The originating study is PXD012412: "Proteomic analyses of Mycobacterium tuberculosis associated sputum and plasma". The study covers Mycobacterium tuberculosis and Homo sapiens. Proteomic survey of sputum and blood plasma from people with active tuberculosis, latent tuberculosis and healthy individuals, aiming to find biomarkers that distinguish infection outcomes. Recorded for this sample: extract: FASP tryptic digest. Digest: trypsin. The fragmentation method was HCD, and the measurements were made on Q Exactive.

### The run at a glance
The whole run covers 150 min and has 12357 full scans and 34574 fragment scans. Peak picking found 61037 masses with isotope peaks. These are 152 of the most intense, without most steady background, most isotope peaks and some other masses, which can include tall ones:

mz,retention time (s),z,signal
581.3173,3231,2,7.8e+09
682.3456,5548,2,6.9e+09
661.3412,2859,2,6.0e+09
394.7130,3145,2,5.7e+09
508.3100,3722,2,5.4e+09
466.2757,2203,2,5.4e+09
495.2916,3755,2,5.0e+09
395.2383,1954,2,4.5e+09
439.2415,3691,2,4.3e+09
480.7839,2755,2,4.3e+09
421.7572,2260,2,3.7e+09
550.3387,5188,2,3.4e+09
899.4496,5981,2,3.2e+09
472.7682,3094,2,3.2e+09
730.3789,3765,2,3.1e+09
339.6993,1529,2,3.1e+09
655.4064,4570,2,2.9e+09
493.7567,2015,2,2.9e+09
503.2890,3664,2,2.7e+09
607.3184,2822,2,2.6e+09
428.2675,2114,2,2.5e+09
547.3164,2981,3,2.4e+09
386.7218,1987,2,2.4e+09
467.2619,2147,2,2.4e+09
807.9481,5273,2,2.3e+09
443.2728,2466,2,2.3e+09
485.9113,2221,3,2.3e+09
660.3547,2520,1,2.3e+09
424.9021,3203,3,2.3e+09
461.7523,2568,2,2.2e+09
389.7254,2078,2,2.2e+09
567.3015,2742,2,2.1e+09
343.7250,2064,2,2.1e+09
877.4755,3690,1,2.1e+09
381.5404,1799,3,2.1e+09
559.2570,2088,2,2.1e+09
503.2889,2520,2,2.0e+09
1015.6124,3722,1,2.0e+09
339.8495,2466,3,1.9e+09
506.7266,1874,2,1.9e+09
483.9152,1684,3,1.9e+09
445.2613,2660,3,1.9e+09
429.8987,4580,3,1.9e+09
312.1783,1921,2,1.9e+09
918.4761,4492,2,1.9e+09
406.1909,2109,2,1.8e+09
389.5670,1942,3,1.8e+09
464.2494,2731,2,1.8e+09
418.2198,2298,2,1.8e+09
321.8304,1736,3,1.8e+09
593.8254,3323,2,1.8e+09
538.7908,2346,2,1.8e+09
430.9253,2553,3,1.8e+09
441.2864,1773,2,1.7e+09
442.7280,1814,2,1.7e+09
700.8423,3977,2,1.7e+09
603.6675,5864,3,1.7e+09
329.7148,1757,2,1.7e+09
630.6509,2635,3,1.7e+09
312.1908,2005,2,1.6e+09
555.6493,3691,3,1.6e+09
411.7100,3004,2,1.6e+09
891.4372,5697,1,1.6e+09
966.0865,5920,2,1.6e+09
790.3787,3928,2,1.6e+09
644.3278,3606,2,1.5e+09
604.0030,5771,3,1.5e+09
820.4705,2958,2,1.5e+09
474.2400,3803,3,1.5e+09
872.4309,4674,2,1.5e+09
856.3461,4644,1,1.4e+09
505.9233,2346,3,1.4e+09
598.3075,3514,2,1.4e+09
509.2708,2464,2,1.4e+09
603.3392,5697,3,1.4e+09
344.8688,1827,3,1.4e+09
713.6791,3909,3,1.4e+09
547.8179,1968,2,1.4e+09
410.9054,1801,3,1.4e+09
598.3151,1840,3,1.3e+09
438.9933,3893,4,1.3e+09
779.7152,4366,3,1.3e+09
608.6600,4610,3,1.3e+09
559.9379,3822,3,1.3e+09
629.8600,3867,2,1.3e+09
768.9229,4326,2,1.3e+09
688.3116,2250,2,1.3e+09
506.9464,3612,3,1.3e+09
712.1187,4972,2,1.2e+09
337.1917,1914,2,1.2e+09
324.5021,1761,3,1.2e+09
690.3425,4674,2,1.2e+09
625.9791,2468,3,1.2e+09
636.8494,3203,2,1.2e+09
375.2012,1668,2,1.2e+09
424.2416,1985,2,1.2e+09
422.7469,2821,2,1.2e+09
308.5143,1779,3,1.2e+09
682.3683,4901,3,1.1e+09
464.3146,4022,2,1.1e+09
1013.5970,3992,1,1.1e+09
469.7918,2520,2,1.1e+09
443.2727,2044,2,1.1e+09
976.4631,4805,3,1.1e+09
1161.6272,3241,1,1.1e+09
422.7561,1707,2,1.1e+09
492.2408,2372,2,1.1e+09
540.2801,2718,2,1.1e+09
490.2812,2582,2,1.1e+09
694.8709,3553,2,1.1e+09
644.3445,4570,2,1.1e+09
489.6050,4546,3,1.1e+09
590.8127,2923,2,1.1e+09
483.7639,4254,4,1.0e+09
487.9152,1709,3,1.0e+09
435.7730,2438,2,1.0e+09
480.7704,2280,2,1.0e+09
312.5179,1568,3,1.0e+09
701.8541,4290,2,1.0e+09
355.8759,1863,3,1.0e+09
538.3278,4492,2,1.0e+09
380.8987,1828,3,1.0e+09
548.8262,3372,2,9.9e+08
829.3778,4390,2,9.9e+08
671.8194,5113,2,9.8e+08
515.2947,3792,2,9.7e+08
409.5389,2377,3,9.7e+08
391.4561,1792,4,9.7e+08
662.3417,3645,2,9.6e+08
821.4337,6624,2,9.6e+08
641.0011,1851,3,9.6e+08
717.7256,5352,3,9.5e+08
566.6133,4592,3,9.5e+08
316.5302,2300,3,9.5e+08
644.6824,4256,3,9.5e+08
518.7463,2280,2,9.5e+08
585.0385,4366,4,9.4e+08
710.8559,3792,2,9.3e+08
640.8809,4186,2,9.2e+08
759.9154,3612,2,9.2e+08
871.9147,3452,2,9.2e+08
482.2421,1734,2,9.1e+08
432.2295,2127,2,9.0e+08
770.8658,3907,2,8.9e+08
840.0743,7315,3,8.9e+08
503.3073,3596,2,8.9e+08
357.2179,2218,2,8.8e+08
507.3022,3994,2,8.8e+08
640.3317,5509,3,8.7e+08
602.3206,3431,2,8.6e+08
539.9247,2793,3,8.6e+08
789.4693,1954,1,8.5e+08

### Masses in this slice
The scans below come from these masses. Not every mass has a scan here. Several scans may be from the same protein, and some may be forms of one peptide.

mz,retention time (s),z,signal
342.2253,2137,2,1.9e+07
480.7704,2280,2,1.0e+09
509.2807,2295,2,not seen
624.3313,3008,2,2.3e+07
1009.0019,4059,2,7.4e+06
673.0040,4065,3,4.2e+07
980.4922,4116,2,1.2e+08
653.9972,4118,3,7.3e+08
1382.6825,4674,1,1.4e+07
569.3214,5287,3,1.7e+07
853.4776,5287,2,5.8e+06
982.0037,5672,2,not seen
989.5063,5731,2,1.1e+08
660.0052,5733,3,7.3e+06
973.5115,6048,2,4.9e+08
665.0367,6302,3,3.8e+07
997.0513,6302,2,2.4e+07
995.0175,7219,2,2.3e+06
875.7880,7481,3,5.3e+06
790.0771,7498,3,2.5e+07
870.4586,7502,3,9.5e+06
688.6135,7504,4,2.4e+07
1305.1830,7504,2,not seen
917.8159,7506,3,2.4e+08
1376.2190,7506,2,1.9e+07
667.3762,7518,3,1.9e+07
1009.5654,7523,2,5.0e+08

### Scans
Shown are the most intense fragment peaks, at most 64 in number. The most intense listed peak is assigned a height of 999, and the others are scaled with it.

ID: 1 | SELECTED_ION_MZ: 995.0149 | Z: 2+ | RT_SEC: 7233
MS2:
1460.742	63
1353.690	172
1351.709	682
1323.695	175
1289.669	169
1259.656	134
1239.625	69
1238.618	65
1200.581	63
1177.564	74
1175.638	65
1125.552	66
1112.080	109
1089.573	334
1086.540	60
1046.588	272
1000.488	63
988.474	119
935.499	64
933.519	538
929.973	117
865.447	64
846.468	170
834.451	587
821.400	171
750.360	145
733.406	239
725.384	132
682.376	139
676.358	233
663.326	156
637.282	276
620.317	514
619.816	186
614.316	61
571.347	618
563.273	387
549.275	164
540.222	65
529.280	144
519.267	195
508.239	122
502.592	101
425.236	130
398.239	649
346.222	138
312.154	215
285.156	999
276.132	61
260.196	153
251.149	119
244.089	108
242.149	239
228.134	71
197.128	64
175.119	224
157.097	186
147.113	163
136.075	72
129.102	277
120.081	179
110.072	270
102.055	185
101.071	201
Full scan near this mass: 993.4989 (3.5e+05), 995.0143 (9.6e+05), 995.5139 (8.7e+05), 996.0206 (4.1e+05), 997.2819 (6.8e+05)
Possible sequences: {"[Carbamyl]-IQLMNSGIGWFQPDVLK": 0.90}
Source protein: BPI fold-containing family B member 1 (BPIFB1, Q8TDL5)
Fragment annotation:
| m/z | ion |
|---|---|
| 101.071 | immonium Q |
| 120.081 | immonium F |
| 129.102 | a1 |
| 147.113 | y1 |
| 157.097 | b1 |
| 228.134 | internal GIG |
| 260.196 | y2 |
| 285.156 | b2 |
| 312.154 | internal PDV |
| 398.239 | b3 |
| 425.236 | internal PDVL |
| 529.280 | b4 |
| 571.347 | y5 |
| 682.376 | y6-NH3 |
| 846.468 | y7 |
| 1089.573 | y9 |
| 1125.552 | b10-H2O |
| 1460.742 | y13 |

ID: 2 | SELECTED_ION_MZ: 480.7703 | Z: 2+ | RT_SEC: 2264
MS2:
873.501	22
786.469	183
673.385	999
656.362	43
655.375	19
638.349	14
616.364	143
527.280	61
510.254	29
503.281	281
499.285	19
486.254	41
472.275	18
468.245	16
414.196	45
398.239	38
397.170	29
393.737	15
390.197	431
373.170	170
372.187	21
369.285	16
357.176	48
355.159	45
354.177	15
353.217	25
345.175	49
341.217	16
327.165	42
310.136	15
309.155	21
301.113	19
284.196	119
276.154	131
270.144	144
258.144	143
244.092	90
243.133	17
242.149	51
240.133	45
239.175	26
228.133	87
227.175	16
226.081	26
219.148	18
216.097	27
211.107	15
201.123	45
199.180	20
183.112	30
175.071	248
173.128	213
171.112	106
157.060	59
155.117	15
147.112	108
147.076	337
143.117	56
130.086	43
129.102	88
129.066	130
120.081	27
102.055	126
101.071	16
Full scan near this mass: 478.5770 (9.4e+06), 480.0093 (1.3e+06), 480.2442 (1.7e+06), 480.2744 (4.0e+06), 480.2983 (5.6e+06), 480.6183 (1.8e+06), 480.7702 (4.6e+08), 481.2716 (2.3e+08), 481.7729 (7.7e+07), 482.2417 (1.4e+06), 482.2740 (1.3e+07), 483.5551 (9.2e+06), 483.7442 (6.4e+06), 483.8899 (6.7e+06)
Possible sequences: {"SSIGLINEK": 0.99}
Source protein: BPI fold-containing family B member 1 (BPIFB1, Q8TDL5)
Fragment annotation:
| m/z | ion |
|---|---|
| 102.055 | immonium E |
| 129.102 | y1-H2O |
| 130.086 | y1-NH3 |
| 143.117 | internal IG-CO |
| 147.076 | a2 |
| 147.112 | y1 |
| 157.060 | b2-H2O |
| 171.112 | internal IG |
| 173.128 | internal SI-CO |
| 175.071 | b2 |
| 183.112 | internal SI-H2O |
| 199.180 | internal LI-CO |
| 201.123 | internal SI |
| 216.097 | internal NE-CO |
| 226.081 | internal NE-H2O |
| 227.175 | internal LI |
| 228.133 | internal IN |
| 244.092 | internal NE |
| 258.144 | y2-H2O |
| 270.144 | b3-H2O |
| 276.154 | y2 |
| 284.196 | internal IGL |
| 327.165 | b4-H2O |
| 341.217 | internal LIN |
| 345.175 | b4 |
| 357.176 | internal INE |
| 372.187 | y3-H2O |
| 373.170 | y3-NH3 |
| 390.197 | y3 |
| 393.737 | y7++ |
| 398.239 | internal GLIN |
| 486.254 | y4-NH3 |
| 503.281 | y4 |
| 616.364 | y5 |
| 655.375 | y6-H2O |
| 656.362 | y6-NH3 |
| 673.385 | y6 |
| 786.469 | y7 |
| 873.501 | y8 |

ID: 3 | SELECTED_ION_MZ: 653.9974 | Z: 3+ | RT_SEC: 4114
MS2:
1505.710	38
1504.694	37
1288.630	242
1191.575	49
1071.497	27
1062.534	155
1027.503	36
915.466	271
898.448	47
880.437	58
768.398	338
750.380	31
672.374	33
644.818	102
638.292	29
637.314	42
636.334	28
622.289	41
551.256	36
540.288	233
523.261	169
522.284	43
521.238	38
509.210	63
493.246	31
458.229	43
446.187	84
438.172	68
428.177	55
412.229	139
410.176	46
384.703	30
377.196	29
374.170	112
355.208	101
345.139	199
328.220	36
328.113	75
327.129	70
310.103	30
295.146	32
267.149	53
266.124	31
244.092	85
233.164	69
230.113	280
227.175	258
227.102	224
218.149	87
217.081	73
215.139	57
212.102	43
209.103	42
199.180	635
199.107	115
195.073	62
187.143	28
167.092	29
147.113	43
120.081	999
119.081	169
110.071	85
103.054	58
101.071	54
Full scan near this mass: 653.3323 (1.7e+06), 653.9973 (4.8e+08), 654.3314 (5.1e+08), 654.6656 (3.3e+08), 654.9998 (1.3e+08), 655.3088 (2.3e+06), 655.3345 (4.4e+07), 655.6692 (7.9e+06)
Possible sequences: {"ILTQDTPEFFIDQGHAK": 0.99}
Source protein: BPI fold-containing family B member 1 (BPIFB1, Q8TDL5)
Fragment annotation:
| m/z | ion |
|---|---|
| 101.071 | immonium Q |
| 110.071 | immonium H |
| 120.081 | immonium F |
| 147.113 | y1 |
| 187.143 | internal LT-CO |
| 199.107 | internal TP |
| 199.180 | a2 |
| 209.103 | internal HA |
| 212.102 | internal TQ-H2O |
| 215.139 | internal LT |
| 217.081 | internal DT |
| 218.149 | y2 |
| 227.102 | internal PE |
| 227.175 | b2 |
| 230.113 | internal TQ |
| 244.092 | internal QD |
| 266.124 | internal GHA |
| 267.149 | internal FF-CO |
| 295.146 | internal FF |
| 327.129 | internal TQD-H2O |
| 328.220 | b3 |
| 345.139 | internal TQD |
| 355.208 | y3 |
| 374.170 | internal PEF |
| 384.703 | y7++ |
| 412.229 | y4 |
| 438.172 | internal DQGH |
| 446.187 | internal TQDT |
| 521.238 | internal PEFF |
| 523.261 | y5-NH3 |
| 540.288 | y5 |
| 638.292 | y6-NH3 |
| 644.818 | y11++ |
| 750.380 | y7-H2O |
| 768.398 | y7 |
| 880.437 | b8-H2O |
| 898.448 | b8 |
| 915.466 | y8 |
| 1027.503 | b9-H2O |
| 1062.534 | y9 |
| 1191.575 | y10 |
| 1288.630 | y11 |
| 1504.694 | y13 |
| 1505.710 | y13 iso1 |

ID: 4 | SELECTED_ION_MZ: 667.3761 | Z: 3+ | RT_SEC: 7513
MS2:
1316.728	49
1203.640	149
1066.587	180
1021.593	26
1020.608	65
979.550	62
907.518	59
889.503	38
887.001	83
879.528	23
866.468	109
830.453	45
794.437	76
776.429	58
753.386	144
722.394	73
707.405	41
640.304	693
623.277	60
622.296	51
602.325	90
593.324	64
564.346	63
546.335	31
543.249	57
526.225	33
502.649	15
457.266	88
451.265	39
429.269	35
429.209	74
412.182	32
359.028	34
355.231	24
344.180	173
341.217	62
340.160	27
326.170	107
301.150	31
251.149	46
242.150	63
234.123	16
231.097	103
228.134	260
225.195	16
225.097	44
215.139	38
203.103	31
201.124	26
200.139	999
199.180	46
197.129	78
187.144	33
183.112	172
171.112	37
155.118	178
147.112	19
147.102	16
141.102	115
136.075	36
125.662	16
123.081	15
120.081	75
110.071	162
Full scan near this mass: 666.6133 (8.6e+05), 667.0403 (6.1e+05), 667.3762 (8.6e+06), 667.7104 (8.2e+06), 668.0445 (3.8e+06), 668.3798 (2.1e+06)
Possible sequences: {"NIITEIIHSILLPNQN[Ammonia-loss]GK": 0.60, "NIITEIIHSILLPNQ[Ammonia-loss]NGK": 0.10}
Source protein: BPI fold-containing family B member 1 (BPIFB1, Q8TDL5), if the peptide is right
Fragment annotation under the best match:
| m/z | ion |
|---|---|
| 110.071 | immonium H |
| 147.112 | y1 |
| 183.112 | internal SI-H2O |
| 187.144 | internal IT-CO |
| 197.129 | internal IT-H2O |
| 200.139 | a2 |
| 201.124 | internal SI |
| 203.103 | internal TE-CO |
| 215.139 | internal IT |
| 225.097 | internal HS |
| 228.134 | b2 |
| 231.097 | internal TE |
| 251.149 | internal IH |
| 301.150 | y3 |
| 326.170 | internal ITE-H2O |
| 340.160 | internal PNQ |
| 341.217 | b3 |
| 344.180 | internal ITE |
| 412.182 | y4-NH3 |
| 429.209 | y4 |
| 451.265 | internal IIHS |
| 457.266 | internal IITE |
| 526.225 | y5-NH3 |
| 543.249 | y5 |
| 593.324 | y11-H2O++ |
| 602.325 | y11++ |
| 623.277 | y6-NH3 |
| 640.304 | y6 |
| 753.386 | y7 |
| 830.453 | y15++ |
| 866.468 | y8 |
| 887.001 | y16++ |
| 979.550 | y9 |
| 1066.587 | y10 |
| 1203.640 | y11 |
| 1316.728 | y12 |

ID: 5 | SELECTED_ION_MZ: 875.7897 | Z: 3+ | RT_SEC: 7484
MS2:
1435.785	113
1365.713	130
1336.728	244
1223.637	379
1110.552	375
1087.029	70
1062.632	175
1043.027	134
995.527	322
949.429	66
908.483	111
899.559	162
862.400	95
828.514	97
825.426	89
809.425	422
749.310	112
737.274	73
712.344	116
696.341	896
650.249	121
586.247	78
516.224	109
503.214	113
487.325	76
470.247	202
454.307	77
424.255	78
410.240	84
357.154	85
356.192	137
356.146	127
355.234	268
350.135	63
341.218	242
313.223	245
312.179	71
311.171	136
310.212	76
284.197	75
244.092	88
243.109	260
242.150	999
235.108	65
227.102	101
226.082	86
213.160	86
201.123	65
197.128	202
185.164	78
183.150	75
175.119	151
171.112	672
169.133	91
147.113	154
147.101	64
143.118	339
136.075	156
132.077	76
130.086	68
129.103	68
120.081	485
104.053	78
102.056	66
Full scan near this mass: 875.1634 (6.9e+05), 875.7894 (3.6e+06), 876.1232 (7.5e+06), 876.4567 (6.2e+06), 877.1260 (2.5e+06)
Possible sequences: {"VAAVLSPEEFM[Oxidation]VLLDSVLPESAHR": 0.95}
Source protein: BPI fold-containing family B member 1 (BPIFB1, Q8TDL5)
Fragment annotation:
| m/z | ion |
|---|---|
| 102.056 | immonium E |
| 104.053 | immonium M |
| 120.081 | immonium F |
| 143.118 | a2 |
| 171.112 | b2 |
| 175.119 | y1 |
| 185.164 | internal VL-CO |
| 201.123 | internal LS |
| 213.160 | internal VL |
| 227.102 | internal PE |
| 242.150 | b3 |
| 284.197 | internal AVL |
| 310.212 | internal VLP |
| 312.179 | y2 |
| 313.223 | a4 |
| 341.218 | b4 |
| 355.234 | internal AAVL |
| 356.146 | internal PEE |
| 470.247 | y4 |
| 503.214 | internal PEEF |
| 650.249 | internal PEEFM[Oxidation] |
| 696.341 | y6 |
| 809.425 | y7 |
| 995.527 | y9 |
| 1043.027 | y18++ |
| 1110.552 | y10 |
| 1223.637 | y11 |
| 1336.728 | y12 |
| 1435.785 | y13 |

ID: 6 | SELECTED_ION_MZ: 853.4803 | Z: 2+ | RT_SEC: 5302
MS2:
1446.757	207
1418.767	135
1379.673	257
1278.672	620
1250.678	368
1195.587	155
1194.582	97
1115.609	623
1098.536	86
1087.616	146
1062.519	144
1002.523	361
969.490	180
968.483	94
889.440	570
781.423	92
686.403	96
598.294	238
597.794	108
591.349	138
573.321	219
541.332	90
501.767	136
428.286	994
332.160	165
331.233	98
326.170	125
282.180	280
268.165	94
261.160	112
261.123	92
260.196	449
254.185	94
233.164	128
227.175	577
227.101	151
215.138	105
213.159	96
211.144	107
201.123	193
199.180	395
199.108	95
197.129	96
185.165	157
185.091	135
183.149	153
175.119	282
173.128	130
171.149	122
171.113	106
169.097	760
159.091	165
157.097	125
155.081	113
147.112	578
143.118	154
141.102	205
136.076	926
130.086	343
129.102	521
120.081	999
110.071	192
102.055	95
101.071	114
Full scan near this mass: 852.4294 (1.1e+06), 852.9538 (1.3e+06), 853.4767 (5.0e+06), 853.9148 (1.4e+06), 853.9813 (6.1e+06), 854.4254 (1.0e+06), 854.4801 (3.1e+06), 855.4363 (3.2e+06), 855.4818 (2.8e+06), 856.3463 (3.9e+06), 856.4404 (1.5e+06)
Possible sequences: {"IDRLEFDLLYPAIK": 0.99}
Source protein: BPI fold-containing family B member 1 (BPIFB1, Q8TDL5)
Fragment annotation:
| m/z | ion |
|---|---|
| 102.055 | immonium E |
| 120.081 | immonium F |
| 129.102 | y1-H2O |
| 130.086 | y1-NH3 |
| 136.076 | immonium Y |
| 141.102 | internal PA-CO |
| 147.112 | y1 |
| 169.097 | internal PA |
| 199.180 | internal LL-CO |
| 201.123 | a2 |
| 227.175 | internal LL |
| 260.196 | y2 |
| 261.123 | internal YP |
| 282.180 | internal PAI |
| 331.233 | y3 |
| 332.160 | internal YPA |
| 428.286 | y4 |
| 501.767 | b8++ |
| 591.349 | y5 |
| 889.440 | b7 |
| 1002.523 | b8 |
| 1087.616 | a9 |
| 1115.609 | b9 |
| 1250.678 | a10 |
| 1278.672 | b10 |
| 1418.767 | a12 |
| 1446.757 | b12 |

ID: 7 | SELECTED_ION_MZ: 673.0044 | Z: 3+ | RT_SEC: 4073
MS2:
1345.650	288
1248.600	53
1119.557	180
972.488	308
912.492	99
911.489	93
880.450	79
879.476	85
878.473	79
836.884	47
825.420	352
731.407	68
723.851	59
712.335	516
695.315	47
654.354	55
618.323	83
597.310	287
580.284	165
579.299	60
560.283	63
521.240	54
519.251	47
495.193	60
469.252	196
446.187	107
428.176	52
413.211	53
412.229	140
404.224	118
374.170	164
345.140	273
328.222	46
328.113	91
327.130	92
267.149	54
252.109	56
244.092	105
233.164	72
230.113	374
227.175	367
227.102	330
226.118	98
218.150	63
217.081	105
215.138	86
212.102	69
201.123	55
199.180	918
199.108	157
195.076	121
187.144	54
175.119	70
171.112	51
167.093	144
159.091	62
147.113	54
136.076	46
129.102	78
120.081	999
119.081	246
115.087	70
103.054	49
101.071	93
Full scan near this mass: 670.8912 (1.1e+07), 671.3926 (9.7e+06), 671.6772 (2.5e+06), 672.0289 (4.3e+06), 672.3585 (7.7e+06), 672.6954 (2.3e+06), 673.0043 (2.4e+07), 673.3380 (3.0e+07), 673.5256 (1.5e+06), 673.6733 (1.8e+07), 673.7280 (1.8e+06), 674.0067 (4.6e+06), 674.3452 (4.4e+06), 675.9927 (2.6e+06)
Against scan 3, the neutral mass is about 57.02 Da heavier. Recurring here: that scan's b2, b3, y1 and y2. Moved by the same mass, divided by the ion's charge: that scan's y3 to 412.229, y4 to 469.252, y5 to 597.310, y7 to 825.420, y7++ to 413.211.
Possible sequences: {"ILTQDTPEFFIDQGH[Carbamidomethyl]AK": 0.90}
Source protein: BPI fold-containing family B member 1 (BPIFB1, Q8TDL5)
Fragment annotation:
| m/z | ion |
|---|---|
| 101.071 | immonium Q |
| 120.081 | immonium F |
| 129.102 | y1-H2O |
| 147.113 | y1 |
| 171.112 | internal TP-CO |
| 187.144 | internal LT-CO |
| 199.108 | internal TP |
| 199.180 | a2 |
| 201.123 | y2-NH3 |
| 212.102 | internal TQ-H2O |
| 215.138 | internal LT |
| 217.081 | internal DT |
| 218.150 | y2 |
| 227.102 | internal PE |
| 227.175 | b2 |
| 230.113 | internal TQ |
| 244.092 | internal QD |
| 252.109 | internal GH[Carbamidomethyl] |
| 327.130 | internal TQD-H2O |
| 328.222 | b3 |
| 345.140 | internal TQD |
| 374.170 | internal PEF |
| 412.229 | y3 |
| 413.211 | y7++ |
| 446.187 | internal TQDT |
| 469.252 | y4 |
| 495.193 | internal DQGH[Carbamidomethyl] |
| 521.240 | internal PEFF |
| 560.283 | y9++ |
| 580.284 | y5-NH3 |
| 597.310 | y5 |
| 695.315 | y6-NH3 |
| 712.335 | y6 |
| 723.851 | y12++ |
| 825.420 | y7 |
| 836.884 | y14-NH3++ |
| 972.488 | y8 |
| 1119.557 | y9 |
| 1248.600 | y10 |
| 1345.650 | y11 |

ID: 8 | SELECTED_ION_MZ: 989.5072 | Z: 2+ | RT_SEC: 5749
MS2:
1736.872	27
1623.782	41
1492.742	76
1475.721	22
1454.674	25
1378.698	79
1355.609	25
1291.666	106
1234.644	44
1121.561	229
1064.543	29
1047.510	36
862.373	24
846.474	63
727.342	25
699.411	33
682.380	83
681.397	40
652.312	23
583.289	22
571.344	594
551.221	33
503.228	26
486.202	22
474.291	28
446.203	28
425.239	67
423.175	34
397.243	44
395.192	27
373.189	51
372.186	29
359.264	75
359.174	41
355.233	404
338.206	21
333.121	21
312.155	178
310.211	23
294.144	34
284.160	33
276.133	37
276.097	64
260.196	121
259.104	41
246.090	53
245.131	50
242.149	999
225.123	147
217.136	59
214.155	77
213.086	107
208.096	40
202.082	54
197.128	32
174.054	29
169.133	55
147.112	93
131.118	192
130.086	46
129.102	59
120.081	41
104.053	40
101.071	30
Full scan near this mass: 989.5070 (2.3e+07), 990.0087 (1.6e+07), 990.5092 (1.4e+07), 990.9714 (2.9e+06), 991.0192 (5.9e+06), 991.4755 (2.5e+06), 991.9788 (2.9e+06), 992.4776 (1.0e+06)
Relative to scan 1, the neutral mass is about 11.02 Da lighter. Shared peaks include scan 1's y1, y2, y5 and y7.
Possible sequences: {"IQLMNSGIGW[Dioxidation]FQPDVLK": 0.90}
Source protein: BPI fold-containing family B member 1 (BPIFB1, Q8TDL5)
Fragment annotation:
| m/z | ion |
|---|---|
| 101.071 | immonium Q |
| 104.053 | immonium M |
| 120.081 | immonium F |
| 129.102 | y1-H2O |
| 130.086 | y1-NH3 |
| 147.112 | y1 |
| 202.082 | internal NS |
| 213.086 | internal PD |
| 214.155 | a2 |
| 217.136 | internal LM-CO |
| 225.123 | b2-NH3 |
| 242.149 | b2 |
| 245.131 | internal LM |
| 246.090 | internal MN |
| 259.104 | internal NSG |
| 260.196 | y2 |
| 276.097 | internal GW[Dioxidation] |
| 276.133 | internal FQ |
| 312.155 | internal PDV |
| 333.121 | internal MNS |
| 338.206 | b3-NH3 |
| 355.233 | b3 |
| 359.174 | internal LMN |
| 359.264 | y3 |
| 372.186 | internal NSGI |
| 373.189 | internal QLM |
| 425.239 | internal PDVL |
| 446.203 | internal LMNS |
| 474.291 | y4 |
| 551.221 | internal GW[Dioxidation]FQ |
| 571.344 | y5 |
| 583.289 | b5-NH3 |
| 681.397 | y6-H2O |
| 682.380 | y6-NH3 |
| 727.342 | b7-NH3 |
| 846.474 | y7 |
| 1047.510 | y8-NH3 |
| 1064.543 | y8 |
| 1121.561 | y9 |
| 1234.644 | y10 |
| 1291.666 | y11 |
| 1378.698 | y12 |
| 1475.721 | y13-NH3 |
| 1492.742 | y13 |
| 1623.782 | y14 |
| 1736.872 | y15 |

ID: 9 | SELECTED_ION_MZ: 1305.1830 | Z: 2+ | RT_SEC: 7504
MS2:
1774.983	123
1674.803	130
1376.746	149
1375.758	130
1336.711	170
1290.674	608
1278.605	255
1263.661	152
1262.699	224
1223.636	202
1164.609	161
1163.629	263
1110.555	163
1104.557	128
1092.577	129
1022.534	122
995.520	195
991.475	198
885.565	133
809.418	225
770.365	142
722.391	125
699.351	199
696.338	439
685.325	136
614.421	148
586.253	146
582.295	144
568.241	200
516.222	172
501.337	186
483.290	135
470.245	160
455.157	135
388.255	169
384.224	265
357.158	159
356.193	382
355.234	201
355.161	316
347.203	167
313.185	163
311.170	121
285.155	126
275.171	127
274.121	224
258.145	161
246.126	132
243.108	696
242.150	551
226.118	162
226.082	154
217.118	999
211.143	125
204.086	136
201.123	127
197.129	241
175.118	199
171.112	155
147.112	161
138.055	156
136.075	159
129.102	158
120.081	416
Compared with scan 5, the neutral mass is about 16.00 Da lighter. Shared peaks include that scan's y1, y4, y6, y7, y9, y10, y11 and y12.
Possible sequences: {"VAAVLSPEEFMVLLDSVLPESAHR": 0.90}
Source protein: BPI fold-containing family B member 1 (BPIFB1, Q8TDL5)
Fragment annotation:
| m/z | ion |
|---|---|
| 120.081 | immonium F |
| 171.112 | b2 |
| 175.118 | y1 |
| 242.150 | b3 |
| 355.234 | internal AAVL |
| 470.245 | y4 |
| 696.338 | y6 |
| 809.418 | y7 |
| 995.520 | y9 |
| 1110.555 | y10 |
| 1223.636 | y11 |
| 1336.711 | y12 |

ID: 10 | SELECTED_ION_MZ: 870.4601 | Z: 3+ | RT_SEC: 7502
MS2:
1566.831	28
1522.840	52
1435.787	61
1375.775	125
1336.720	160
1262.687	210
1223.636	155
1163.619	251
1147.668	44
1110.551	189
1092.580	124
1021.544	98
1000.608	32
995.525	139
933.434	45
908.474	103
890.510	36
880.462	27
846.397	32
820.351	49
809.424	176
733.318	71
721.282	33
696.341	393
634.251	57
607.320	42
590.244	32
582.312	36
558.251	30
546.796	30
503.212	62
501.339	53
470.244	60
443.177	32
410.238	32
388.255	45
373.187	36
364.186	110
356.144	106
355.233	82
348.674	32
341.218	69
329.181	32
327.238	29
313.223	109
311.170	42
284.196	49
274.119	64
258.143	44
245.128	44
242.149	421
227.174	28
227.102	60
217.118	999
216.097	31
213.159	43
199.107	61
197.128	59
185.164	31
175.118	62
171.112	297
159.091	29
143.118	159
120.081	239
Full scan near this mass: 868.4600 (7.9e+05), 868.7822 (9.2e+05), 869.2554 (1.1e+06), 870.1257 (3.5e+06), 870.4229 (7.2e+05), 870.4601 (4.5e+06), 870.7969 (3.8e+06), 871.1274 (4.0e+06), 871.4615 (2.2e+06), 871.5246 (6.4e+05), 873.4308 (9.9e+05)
Same neutral mass as scan 9, in a different charge state and at about the same time. The peaks in common include scan 9's y1, y4, y6, y7, y9, y10, y11 and y12.
Possible sequences: {"VAAVLSPEEFMVLLDSVLPESAHR": 0.99}
Source protein: BPI fold-containing family B member 1 (BPIFB1, Q8TDL5)
Fragment annotation:
| m/z | ion |
|---|---|
| 120.081 | immonium F |
| 143.118 | a2 |
| 171.112 | b2 |
| 175.118 | y1 |
| 185.164 | internal VL-CO |
| 199.107 | internal PE-CO |
| 213.159 | internal VL |
| 227.102 | internal PE |
| 227.174 | internal LL |
| 242.149 | b3 |
| 284.196 | internal AVL |
| 313.223 | a4 |
| 341.218 | b4 |
| 348.674 | y6++ |
| 355.233 | internal AAVL |
| 356.144 | internal PEE |
| 443.177 | internal SPEE |
| 470.244 | y4 |
| 503.212 | internal PEEF |
| 634.251 | internal PEEFM |
| 696.341 | y6 |
| 733.318 | internal PEEFMV |
| 809.424 | y7 |
| 995.525 | y9 |
| 1110.551 | y10 |
| 1223.636 | y11 |
| 1336.720 | y12 |
| 1435.787 | y13 |
| 1566.831 | y14 |

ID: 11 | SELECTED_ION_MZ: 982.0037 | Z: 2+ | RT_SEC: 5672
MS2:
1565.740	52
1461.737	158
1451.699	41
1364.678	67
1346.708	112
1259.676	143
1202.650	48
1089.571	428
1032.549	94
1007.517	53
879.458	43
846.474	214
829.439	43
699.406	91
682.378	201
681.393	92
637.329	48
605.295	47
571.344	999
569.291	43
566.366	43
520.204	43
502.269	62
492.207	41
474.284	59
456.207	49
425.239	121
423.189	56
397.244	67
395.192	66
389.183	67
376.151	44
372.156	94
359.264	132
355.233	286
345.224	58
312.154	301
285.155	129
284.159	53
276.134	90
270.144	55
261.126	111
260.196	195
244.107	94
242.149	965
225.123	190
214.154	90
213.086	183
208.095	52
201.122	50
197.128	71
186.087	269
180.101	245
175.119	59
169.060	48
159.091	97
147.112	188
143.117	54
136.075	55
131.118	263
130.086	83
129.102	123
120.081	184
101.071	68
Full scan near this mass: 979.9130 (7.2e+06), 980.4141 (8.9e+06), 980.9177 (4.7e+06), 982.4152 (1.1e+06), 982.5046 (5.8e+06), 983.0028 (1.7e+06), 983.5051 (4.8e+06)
Against scan 8, the neutral mass is about 15.01 Da lighter. The peaks in common include scan 8's b2, b3, y1, y2, y3, y5 and y7.
Possible sequences: {"IQLM[Oxidation]N[Deamidated]SGIGWFQPDVLK": 0.98}
Source protein: BPI fold-containing family B member 1 (BPIFB1, Q8TDL5)
Fragment annotation:
| m/z | ion |
|---|---|
| 101.071 | immonium Q |
| 120.081 | immonium F |
| 129.102 | y1-H2O |
| 130.086 | y1-NH3 |
| 147.112 | y1 |
| 159.091 | immonium W |
| 213.086 | internal PD |
| 214.154 | a2 |
| 225.123 | b2-NH3 |
| 242.149 | b2 |
| 244.107 | internal GW |
| 260.196 | y2 |
| 261.126 | internal LM[Oxidation] |
| 276.134 | internal FQ |
| 312.154 | internal PDV |
| 355.233 | b3 |
| 359.264 | y3 |
| 376.151 | internal LM[Oxidation]N[Deamidated] |
| 389.183 | internal QLM[Oxidation] |
| 425.239 | internal PDVL |
| 502.269 | b4 |
| 571.344 | y5 |
| 681.393 | y6-H2O |
| 682.378 | y6-NH3 |
| 699.406 | y6 |
| 829.439 | y7-NH3 |
| 846.474 | y7 |
| 1032.549 | y8 |
| 1089.571 | y9 |
| 1202.650 | y10 |
| 1259.676 | y11 |
| 1346.708 | y12 |
| 1461.737 | y13 |

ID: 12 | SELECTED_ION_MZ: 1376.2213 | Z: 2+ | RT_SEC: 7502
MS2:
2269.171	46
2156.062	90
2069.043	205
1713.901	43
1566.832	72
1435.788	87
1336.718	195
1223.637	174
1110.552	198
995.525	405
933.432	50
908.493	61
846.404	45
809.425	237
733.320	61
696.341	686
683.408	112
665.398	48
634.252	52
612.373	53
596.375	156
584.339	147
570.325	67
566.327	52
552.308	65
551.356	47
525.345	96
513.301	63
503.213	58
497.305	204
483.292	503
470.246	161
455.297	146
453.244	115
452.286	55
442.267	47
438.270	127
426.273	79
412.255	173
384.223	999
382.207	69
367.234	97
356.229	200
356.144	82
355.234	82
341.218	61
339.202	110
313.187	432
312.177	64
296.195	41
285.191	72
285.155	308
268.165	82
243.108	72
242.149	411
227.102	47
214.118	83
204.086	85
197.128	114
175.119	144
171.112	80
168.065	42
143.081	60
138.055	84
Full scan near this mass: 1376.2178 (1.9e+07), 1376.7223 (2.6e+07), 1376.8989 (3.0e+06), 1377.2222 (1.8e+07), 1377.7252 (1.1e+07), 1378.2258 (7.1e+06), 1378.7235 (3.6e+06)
Against scan 10, this peptide measures about 142.07 Da heavier. The peaks in common include that scan's y6, y7, y9, y10, y11, y12, y13 and y14. Moved by the same mass: that scan's b2 to 313.187 (b4 here), b3 to 384.223 (b5 here), b4 to 483.292 (b6 here).
Possible sequences: {"AAVAAVLSPEEFMVLLDSVLPESAHR": 0.99}
Source protein: BPI fold-containing family B member 1 (BPIFB1, Q8TDL5)
Fragment annotation:
| m/z | ion |
|---|---|
| 143.081 | b2 |
| 171.112 | internal AV |
| 175.119 | y1 |
| 227.102 | internal PE |
| 242.149 | b3 |
| 285.191 | a4 |
| 312.177 | y2 |
| 313.187 | b4 |
| 341.218 | internal VAAV |
| 355.234 | internal AAVL |
| 356.144 | internal PEE |
| 356.229 | a5 |
| 384.223 | b5 |
| 455.297 | a6 |
| 470.246 | y4 |
| 483.292 | b6 |
| 503.213 | internal PEEF |
| 596.375 | b7 |
| 634.252 | internal PEEFM |
| 665.398 | b8-H2O |
| 683.408 | b8 |
| 696.341 | y6 |
| 733.320 | internal PEEFMV |
| 809.425 | y7 |
| 908.493 | y8 |
| 995.525 | y9 |
| 1110.552 | y10 |
| 1223.637 | y11 |
| 1336.718 | y12 |
| 1435.788 | y13 |
| 1566.832 | y14 |
| 1713.901 | y15 |
| 2069.043 | y18 |
| 2156.062 | y19 |

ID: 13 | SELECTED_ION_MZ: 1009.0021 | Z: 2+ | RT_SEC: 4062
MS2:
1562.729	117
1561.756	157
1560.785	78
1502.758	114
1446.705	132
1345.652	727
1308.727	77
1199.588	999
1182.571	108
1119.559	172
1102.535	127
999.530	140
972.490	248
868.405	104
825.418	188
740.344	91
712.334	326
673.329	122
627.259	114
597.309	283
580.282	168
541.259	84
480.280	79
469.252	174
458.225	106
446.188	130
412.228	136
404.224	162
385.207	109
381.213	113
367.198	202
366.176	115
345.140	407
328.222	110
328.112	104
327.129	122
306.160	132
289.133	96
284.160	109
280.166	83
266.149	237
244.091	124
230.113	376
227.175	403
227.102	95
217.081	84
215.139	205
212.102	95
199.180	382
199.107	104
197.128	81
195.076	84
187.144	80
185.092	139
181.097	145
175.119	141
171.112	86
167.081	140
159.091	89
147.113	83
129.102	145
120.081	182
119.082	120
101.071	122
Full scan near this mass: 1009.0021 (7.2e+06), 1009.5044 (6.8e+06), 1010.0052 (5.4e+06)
Same neutral mass as scan 7, in a different charge state and at about the same time. Recurring here: that scan's y3, y4, y5, y6, y7, y8, y9 and y11.
Possible sequences: {"ILTQDTPEFFIDQGH[Carbamidomethyl]AK": 0.75}
Source protein: BPI fold-containing family B member 1 (BPIFB1, Q8TDL5), if the peptide is right
Fragment annotation:
| m/z | ion |
|---|---|
| 101.071 | immonium Q |
| 120.081 | immonium F |
| 129.102 | y1-H2O |
| 147.113 | y1 |
| 199.180 | a2 |
| 227.175 | b2 |
| 327.129 | internal TQD-H2O |
| 328.222 | b3 |
| 345.140 | internal TQD |
| 412.228 | y3 |
| 446.188 | internal TQDT |
| 458.225 | internal LTQD |
| 469.252 | y4 |
| 580.282 | y5-NH3 |
| 597.309 | y5 |
| 673.329 | y11++ |
| 712.334 | y6 |
| 825.418 | y7 |
| 972.490 | y8 |
| 1102.535 | y9-NH3 |
| 1119.559 | y9 |
| 1345.652 | y11 |
| 1446.705 | y12 |

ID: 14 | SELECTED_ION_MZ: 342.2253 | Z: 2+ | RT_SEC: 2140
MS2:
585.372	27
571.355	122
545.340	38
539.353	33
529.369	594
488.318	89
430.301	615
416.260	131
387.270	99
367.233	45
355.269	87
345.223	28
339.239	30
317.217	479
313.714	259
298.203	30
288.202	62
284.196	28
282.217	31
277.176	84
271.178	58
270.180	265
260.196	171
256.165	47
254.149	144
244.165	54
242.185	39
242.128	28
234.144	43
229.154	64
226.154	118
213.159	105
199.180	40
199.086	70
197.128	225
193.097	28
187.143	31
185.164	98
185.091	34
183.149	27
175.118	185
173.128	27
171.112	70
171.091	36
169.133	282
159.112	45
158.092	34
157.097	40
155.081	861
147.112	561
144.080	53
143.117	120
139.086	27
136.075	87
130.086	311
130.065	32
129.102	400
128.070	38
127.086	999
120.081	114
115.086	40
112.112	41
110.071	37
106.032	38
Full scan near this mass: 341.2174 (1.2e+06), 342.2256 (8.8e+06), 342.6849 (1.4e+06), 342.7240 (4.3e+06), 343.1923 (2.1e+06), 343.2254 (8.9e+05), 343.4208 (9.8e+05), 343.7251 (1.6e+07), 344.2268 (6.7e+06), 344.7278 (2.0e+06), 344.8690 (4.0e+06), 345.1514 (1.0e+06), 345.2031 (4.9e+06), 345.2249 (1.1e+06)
Possible sequences: {"GPVLGLK": 0.99}
Source protein: Prosaposin (PSAP, P07602)
Fragment annotation:
| m/z | ion |
|---|---|
| 127.086 | a2 |
| 129.102 | y1-H2O |
| 130.086 | y1-NH3 |
| 143.117 | internal LG-CO |
| 147.112 | y1 |
| 155.081 | b2 |
| 169.133 | internal PV-CO |
| 171.112 | internal LG |
| 185.164 | internal VL-CO |
| 197.128 | internal PV |
| 213.159 | internal VL |
| 226.154 | a3 |
| 242.185 | y2-H2O |
| 254.149 | b3 |
| 260.196 | y2 |
| 270.180 | internal VLG |
| 284.196 | internal LGL |
| 313.714 | y6++ |
| 317.217 | y3 |
| 339.239 | a4 |
| 367.233 | b4 |
| 430.301 | y4 |
| 529.369 | y5 |

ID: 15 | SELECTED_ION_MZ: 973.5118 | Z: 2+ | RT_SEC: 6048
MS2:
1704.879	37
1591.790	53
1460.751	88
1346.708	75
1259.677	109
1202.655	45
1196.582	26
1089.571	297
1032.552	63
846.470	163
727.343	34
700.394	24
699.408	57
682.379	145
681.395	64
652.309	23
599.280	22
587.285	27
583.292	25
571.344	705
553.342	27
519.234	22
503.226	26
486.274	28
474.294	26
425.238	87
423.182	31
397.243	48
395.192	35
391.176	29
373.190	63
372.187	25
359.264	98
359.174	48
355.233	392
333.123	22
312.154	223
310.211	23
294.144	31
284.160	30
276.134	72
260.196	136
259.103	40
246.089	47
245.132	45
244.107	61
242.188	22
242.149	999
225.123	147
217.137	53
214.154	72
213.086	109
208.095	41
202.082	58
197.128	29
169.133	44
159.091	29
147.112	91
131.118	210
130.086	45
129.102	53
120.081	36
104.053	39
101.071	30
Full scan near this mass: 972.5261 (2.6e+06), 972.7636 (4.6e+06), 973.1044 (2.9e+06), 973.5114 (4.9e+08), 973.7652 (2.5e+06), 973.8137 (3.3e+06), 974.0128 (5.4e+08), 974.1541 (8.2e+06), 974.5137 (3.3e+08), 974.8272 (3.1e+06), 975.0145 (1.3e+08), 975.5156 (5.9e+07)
Relative to scan 8, this peptide measures about 31.99 Da lighter. The peaks in common include that scan's b2, b3, y1, y2, y3, y4, y5 and y7. Moved by the same mass: scan 8's y8 to 1032.552, y9 to 1089.571, y10 to 1202.655, y11 to 1259.677, y12 to 1346.708.
Possible sequences: {"IQLMNSGIGWFQPDVLK": 0.99}
Source protein: BPI fold-containing family B member 1 (BPIFB1, Q8TDL5)
Fragment annotation:
| m/z | ion |
|---|---|
| 101.071 | immonium Q |
| 104.053 | immonium M |
| 120.081 | immonium F |
| 129.102 | y1-H2O |
| 130.086 | y1-NH3 |
| 147.112 | y1 |
| 159.091 | immonium W |
| 202.082 | internal NS |
| 213.086 | internal PD |
| 214.154 | a2 |
| 217.137 | internal LM-CO |
| 225.123 | b2-NH3 |
| 242.149 | b2 |
| 242.188 | y2-H2O |
| 244.107 | internal GW |
| 245.132 | internal LM |
| 246.089 | internal MN |
| 259.103 | internal NSG |
| 260.196 | y2 |
| 276.134 | internal FQ |
| 312.154 | internal PDV |
| 333.123 | internal MNS |
| 355.233 | b3 |
| 359.174 | internal LMN |
| 359.264 | y3 |
| 372.187 | internal NSGI |
| 373.190 | internal QLM |
| 391.176 | internal GWF |
| 425.238 | internal PDVL |
| 474.294 | y4 |
| 486.274 | b4 |
| 519.234 | internal GWFQ |
| 571.344 | y5 |
| 583.292 | b5-NH3 |
| 681.395 | y6-H2O |
| 682.379 | y6-NH3 |
| 699.408 | y6 |
| 727.343 | b7-NH3 |
| 846.470 | y7 |
| 1032.552 | y8 |
| 1089.571 | y9 |
| 1202.655 | y10 |
| 1259.677 | y11 |
| 1346.708 | y12 |
| 1460.751 | y13 |
| 1591.790 | y14 |
| 1704.879 | y15 |

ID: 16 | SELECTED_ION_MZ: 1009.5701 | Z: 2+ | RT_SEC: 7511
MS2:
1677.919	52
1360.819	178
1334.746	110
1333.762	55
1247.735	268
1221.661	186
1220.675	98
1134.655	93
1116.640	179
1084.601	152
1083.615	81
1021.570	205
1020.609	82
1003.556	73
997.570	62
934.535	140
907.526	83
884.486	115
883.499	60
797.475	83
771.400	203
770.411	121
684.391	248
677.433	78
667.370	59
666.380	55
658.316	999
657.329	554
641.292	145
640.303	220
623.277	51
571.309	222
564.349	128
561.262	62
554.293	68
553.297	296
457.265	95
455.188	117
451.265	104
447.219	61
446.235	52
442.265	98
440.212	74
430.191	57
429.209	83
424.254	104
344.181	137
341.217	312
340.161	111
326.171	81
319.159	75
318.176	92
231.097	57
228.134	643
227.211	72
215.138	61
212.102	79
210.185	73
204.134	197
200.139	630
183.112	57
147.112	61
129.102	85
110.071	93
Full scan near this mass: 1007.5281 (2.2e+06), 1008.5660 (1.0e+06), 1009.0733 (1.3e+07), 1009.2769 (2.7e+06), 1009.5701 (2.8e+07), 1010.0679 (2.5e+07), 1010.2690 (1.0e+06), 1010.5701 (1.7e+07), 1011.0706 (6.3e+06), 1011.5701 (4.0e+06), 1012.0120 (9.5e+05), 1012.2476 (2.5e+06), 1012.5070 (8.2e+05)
Possible sequences: {"NIITEIIHSILLPNQN[Deamidated]GK": 0.85, "NIITEIIHSILLPN[Deamidated]QNGK": 0.10}
Source protein: BPI fold-containing family B member 1 (BPIFB1, Q8TDL5)
Fragment annotation under the best match:
| m/z | ion |
|---|---|
| 110.071 | immonium H |
| 129.102 | y1-H2O |
| 147.112 | y1 |
| 200.139 | a2 |
| 204.134 | y2 |
| 212.102 | internal PN |
| 215.138 | internal IT |
| 228.134 | b2 |
| 231.097 | internal TE |
| 319.159 | y3 |
| 326.171 | internal ITE-H2O |
| 340.161 | internal PNQ |
| 341.217 | b3 |
| 344.181 | internal ITE |
| 424.254 | b4-H2O |
| 429.209 | y4-H2O |
| 430.191 | y4-NH3 |
| 442.265 | b4 |
| 447.219 | y4 |
| 451.265 | internal IIHS |
| 455.188 | internal PNQN[Deamidated] |
| 457.265 | internal IITE |
| 553.297 | b5-H2O |
| 561.262 | y5 |
| 571.309 | b5 |
| 641.292 | y6-NH3 |
| 658.316 | y6 |
| 666.380 | b6-H2O |
| 667.370 | b6-NH3 |
| 684.391 | b6 |
| 771.400 | y7 |
| 797.475 | b7 |
| 884.486 | y8 |
| 934.535 | b8 |
| 997.570 | y9 |
| 1003.556 | b9-H2O |
| 1021.570 | b9 |
| 1084.601 | y10 |
| 1116.640 | b10-H2O |
| 1134.655 | b10 |
| 1221.661 | y11 |
| 1247.735 | b11 |
| 1334.746 | y12 |
| 1360.819 | b12 |
| 1677.919 | y15 |

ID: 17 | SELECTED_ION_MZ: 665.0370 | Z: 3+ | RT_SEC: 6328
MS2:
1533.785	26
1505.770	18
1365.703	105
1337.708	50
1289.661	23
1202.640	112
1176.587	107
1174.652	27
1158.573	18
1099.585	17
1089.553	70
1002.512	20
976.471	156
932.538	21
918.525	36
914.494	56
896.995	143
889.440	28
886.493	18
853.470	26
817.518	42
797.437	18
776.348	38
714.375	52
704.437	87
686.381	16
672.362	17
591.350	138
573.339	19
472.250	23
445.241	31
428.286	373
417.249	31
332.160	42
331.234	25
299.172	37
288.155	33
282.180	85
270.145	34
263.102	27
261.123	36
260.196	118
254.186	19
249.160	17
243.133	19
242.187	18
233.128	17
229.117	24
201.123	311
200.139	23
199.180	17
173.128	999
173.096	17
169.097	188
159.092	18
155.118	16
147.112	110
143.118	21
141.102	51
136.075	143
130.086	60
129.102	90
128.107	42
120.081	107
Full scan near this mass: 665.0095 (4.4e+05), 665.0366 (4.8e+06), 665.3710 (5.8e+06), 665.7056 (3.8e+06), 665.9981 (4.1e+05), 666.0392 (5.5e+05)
Relative to scan 6, the neutral mass is about 287.14 Da heavier. Shared peaks include scan 6's y1, y2, y3, y4 and y5. Moved by the same mass: scan 6's b7 to 1176.587 (b10 here), b8 to 1289.661 (b11 here).
Possible sequences: {"SLSIDRLEFDLLYPAIK": 0.99}
Source protein: BPI fold-containing family B member 1 (BPIFB1, Q8TDL5)
Fragment annotation:
| m/z | ion |
|---|---|
| 120.081 | immonium F |
| 129.102 | y1-H2O |
| 130.086 | y1-NH3 |
| 136.075 | immonium Y |
| 141.102 | internal PA-CO |
| 147.112 | y1 |
| 169.097 | internal PA |
| 173.128 | a2 |
| 201.123 | b2 |
| 229.117 | internal ID |
| 233.128 | internal YP-CO |
| 242.187 | y2-H2O |
| 243.133 | internal LE |
| 260.196 | y2 |
| 261.123 | internal YP |
| 263.102 | internal FD |
| 270.145 | b3-H2O |
| 282.180 | internal PAI |
| 288.155 | b3 |
| 331.234 | y3 |
| 332.160 | internal YPA |
| 428.286 | y4 |
| 445.241 | internal LYPA |
| 472.250 | internal SIDR |
| 591.350 | y5 |
| 672.362 | b6 |
| 704.437 | y6 |
| 817.518 | y7 |
| 853.470 | y14++ |
| 886.493 | a8 |
| 896.995 | y15++ |
| 914.494 | b8 |
| 932.538 | y8 |
| 1158.573 | b10-H2O |
| 1176.587 | b10 |
| 1289.661 | b11 |

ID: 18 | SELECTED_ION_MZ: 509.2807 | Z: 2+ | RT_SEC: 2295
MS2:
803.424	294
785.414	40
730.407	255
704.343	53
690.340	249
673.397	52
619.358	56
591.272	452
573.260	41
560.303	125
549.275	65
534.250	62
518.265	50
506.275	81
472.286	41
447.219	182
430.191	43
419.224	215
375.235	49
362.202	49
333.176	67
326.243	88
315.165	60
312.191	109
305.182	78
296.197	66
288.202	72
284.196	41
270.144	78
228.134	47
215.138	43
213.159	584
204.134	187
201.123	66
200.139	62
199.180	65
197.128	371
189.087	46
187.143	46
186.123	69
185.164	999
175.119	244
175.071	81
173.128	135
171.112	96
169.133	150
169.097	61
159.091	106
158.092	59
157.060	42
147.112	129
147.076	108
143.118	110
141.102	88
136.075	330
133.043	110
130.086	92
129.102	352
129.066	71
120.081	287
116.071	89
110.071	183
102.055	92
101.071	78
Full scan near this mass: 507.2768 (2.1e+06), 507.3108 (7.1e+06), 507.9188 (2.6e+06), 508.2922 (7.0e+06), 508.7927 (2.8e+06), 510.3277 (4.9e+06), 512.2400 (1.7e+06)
Possible sequences: {"SSIGLINE[Carbamidomethyl]K": 0.40}
Source protein: BPI fold-containing family B member 1 (BPIFB1, Q8TDL5), if the peptide is right
Fragment annotation:
| m/z | ion |
|---|---|
| 129.102 | y1-H2O |
| 130.086 | y1-NH3 |
| 147.076 | a2 |
| 147.112 | y1 |
| 157.060 | b2-H2O |
| 175.071 | b2 |
| 270.144 | b3-H2O |
| 315.165 | y2-H2O |
| 333.176 | y2 |
| 430.191 | y3-NH3 |
| 447.219 | y3 |
| 560.303 | y4 |
| 730.407 | y6 |

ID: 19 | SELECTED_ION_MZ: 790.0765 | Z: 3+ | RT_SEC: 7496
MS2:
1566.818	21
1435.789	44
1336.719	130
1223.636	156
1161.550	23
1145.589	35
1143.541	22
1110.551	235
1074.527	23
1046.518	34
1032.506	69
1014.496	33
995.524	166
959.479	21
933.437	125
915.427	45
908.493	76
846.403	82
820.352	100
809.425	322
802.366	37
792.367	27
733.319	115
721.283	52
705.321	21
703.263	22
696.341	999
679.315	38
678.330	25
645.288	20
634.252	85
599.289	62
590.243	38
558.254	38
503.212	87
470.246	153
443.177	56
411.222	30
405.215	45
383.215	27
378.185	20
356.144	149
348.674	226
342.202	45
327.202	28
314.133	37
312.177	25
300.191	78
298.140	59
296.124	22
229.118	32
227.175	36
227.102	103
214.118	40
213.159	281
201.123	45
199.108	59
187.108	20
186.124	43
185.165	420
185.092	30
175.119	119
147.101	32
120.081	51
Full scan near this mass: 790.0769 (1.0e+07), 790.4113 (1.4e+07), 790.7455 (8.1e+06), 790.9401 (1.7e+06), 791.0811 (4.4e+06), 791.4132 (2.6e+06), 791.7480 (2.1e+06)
Compared with scan 9, this peptide measures about 241.14 Da lighter. Shared peaks include scan 9's y1, y4, y6, y7, y9, y10, y11 and y12.
Possible sequences: {"VLSPEEFMVLLDSVLPESAHR": 0.99}
Source protein: BPI fold-containing family B member 1 (BPIFB1, Q8TDL5)
Fragment annotation:
| m/z | ion |
|---|---|
| 120.081 | immonium F |
| 175.119 | y1 |
| 185.092 | internal SP |
| 185.165 | a2 |
| 187.108 | internal SV |
| 199.108 | internal PE-CO |
| 201.123 | internal LS |
| 213.159 | b2 |
| 227.102 | internal PE |
| 227.175 | internal LL |
| 229.118 | internal LD |
| 296.124 | internal SPE-H2O |
| 300.191 | b3 |
| 312.177 | y2 |
| 314.133 | internal SPE |
| 342.202 | internal LLD |
| 348.674 | y6++ |
| 356.144 | internal PEE |
| 378.185 | internal FMV |
| 383.215 | y3 |
| 405.215 | y7++ |
| 443.177 | internal SPEE |
| 470.246 | y4 |
| 503.212 | internal PEEF |
| 599.289 | y5 |
| 634.252 | internal PEEFM |
| 678.330 | y6-H2O |
| 679.315 | y6-NH3 |
| 696.341 | y6 |
| 733.319 | internal PEEFMV |
| 809.425 | y7 |
| 908.493 | y8 |
| 915.427 | b8-H2O |
| 933.437 | b8 |
| 995.524 | y9 |
| 1014.496 | b9-H2O |
| 1032.506 | b9 |
| 1110.551 | y10 |
| 1145.589 | b10 |
| 1223.636 | y11 |
| 1336.719 | y12 |
| 1435.789 | y13 |
| 1566.818 | y14 |

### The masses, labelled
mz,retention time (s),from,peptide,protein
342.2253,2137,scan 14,GPVLGLK,PSAP
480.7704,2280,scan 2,SSIGLINEK,BPIFB1
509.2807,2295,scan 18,SSIGLINE[Carbamidomethyl]K (only a guess),"BPIFB1, if the peptide is right"
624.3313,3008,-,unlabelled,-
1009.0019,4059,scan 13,ILTQDTPEFFIDQGH[Carbamidomethyl]AK (uncertain),"BPIFB1, if the peptide is right"
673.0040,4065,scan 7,ILTQDTPEFFIDQGH[Carbamidomethyl]AK,BPIFB1
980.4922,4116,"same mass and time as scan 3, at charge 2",ILTQDTPEFFIDQGHAK,BPIFB1
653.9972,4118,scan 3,ILTQDTPEFFIDQGHAK,BPIFB1
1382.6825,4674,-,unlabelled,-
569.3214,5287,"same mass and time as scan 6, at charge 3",IDRLEFDLLYPAIK,BPIFB1
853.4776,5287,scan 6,IDRLEFDLLYPAIK,BPIFB1
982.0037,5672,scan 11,IQLM[Oxidation]N[Deamidated]SGIGWFQPDVLK,BPIFB1
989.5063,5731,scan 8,IQLMNSGIGW[Dioxidation]FQPDVLK,BPIFB1
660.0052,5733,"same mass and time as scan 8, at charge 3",IQLMNSGIGW[Dioxidation]FQPDVLK,BPIFB1
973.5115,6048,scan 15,IQLMNSGIGWFQPDVLK,BPIFB1
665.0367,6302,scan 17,SLSIDRLEFDLLYPAIK,BPIFB1
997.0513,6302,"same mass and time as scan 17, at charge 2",SLSIDRLEFDLLYPAIK,BPIFB1
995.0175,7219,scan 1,[Carbamyl]-IQLMNSGIGWFQPDVLK,BPIFB1
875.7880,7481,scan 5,VAAVLSPEEFM[Oxidation]VLLDSVLPESAHR,BPIFB1
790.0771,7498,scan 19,VLSPEEFMVLLDSVLPESAHR,BPIFB1
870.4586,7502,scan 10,VAAVLSPEEFMVLLDSVLPESAHR,BPIFB1
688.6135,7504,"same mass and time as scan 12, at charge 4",AAVAAVLSPEEFMVLLDSVLPESAHR,BPIFB1
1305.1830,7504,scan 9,VAAVLSPEEFMVLLDSVLPESAHR,BPIFB1
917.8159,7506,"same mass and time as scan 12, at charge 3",AAVAAVLSPEEFMVLLDSVLPESAHR,BPIFB1
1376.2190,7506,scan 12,AAVAAVLSPEEFMVLLDSVLPESAHR,BPIFB1
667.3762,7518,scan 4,NIITEIIHSILLPNQN[Ammonia-loss]GK (uncertain),"BPIFB1, if the peptide is right"
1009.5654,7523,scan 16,NIITEIIHSILLPNQN[Deamidated]GK (site uncertain),BPIFB1

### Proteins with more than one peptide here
- Scans 1, 2, 3, 5, 6, 7, 8, 9, 10, 11, 12, 15, 16, 17 and 19: 9 peptides of BPI fold-containing family B member 1 (BPIFB1, Q8TDL5). These scans cover residues 224-240, 291-316, 319-327, 340-356 and 407-441 of its 484 residues. Scans 4, 13 and 18 may belong here too.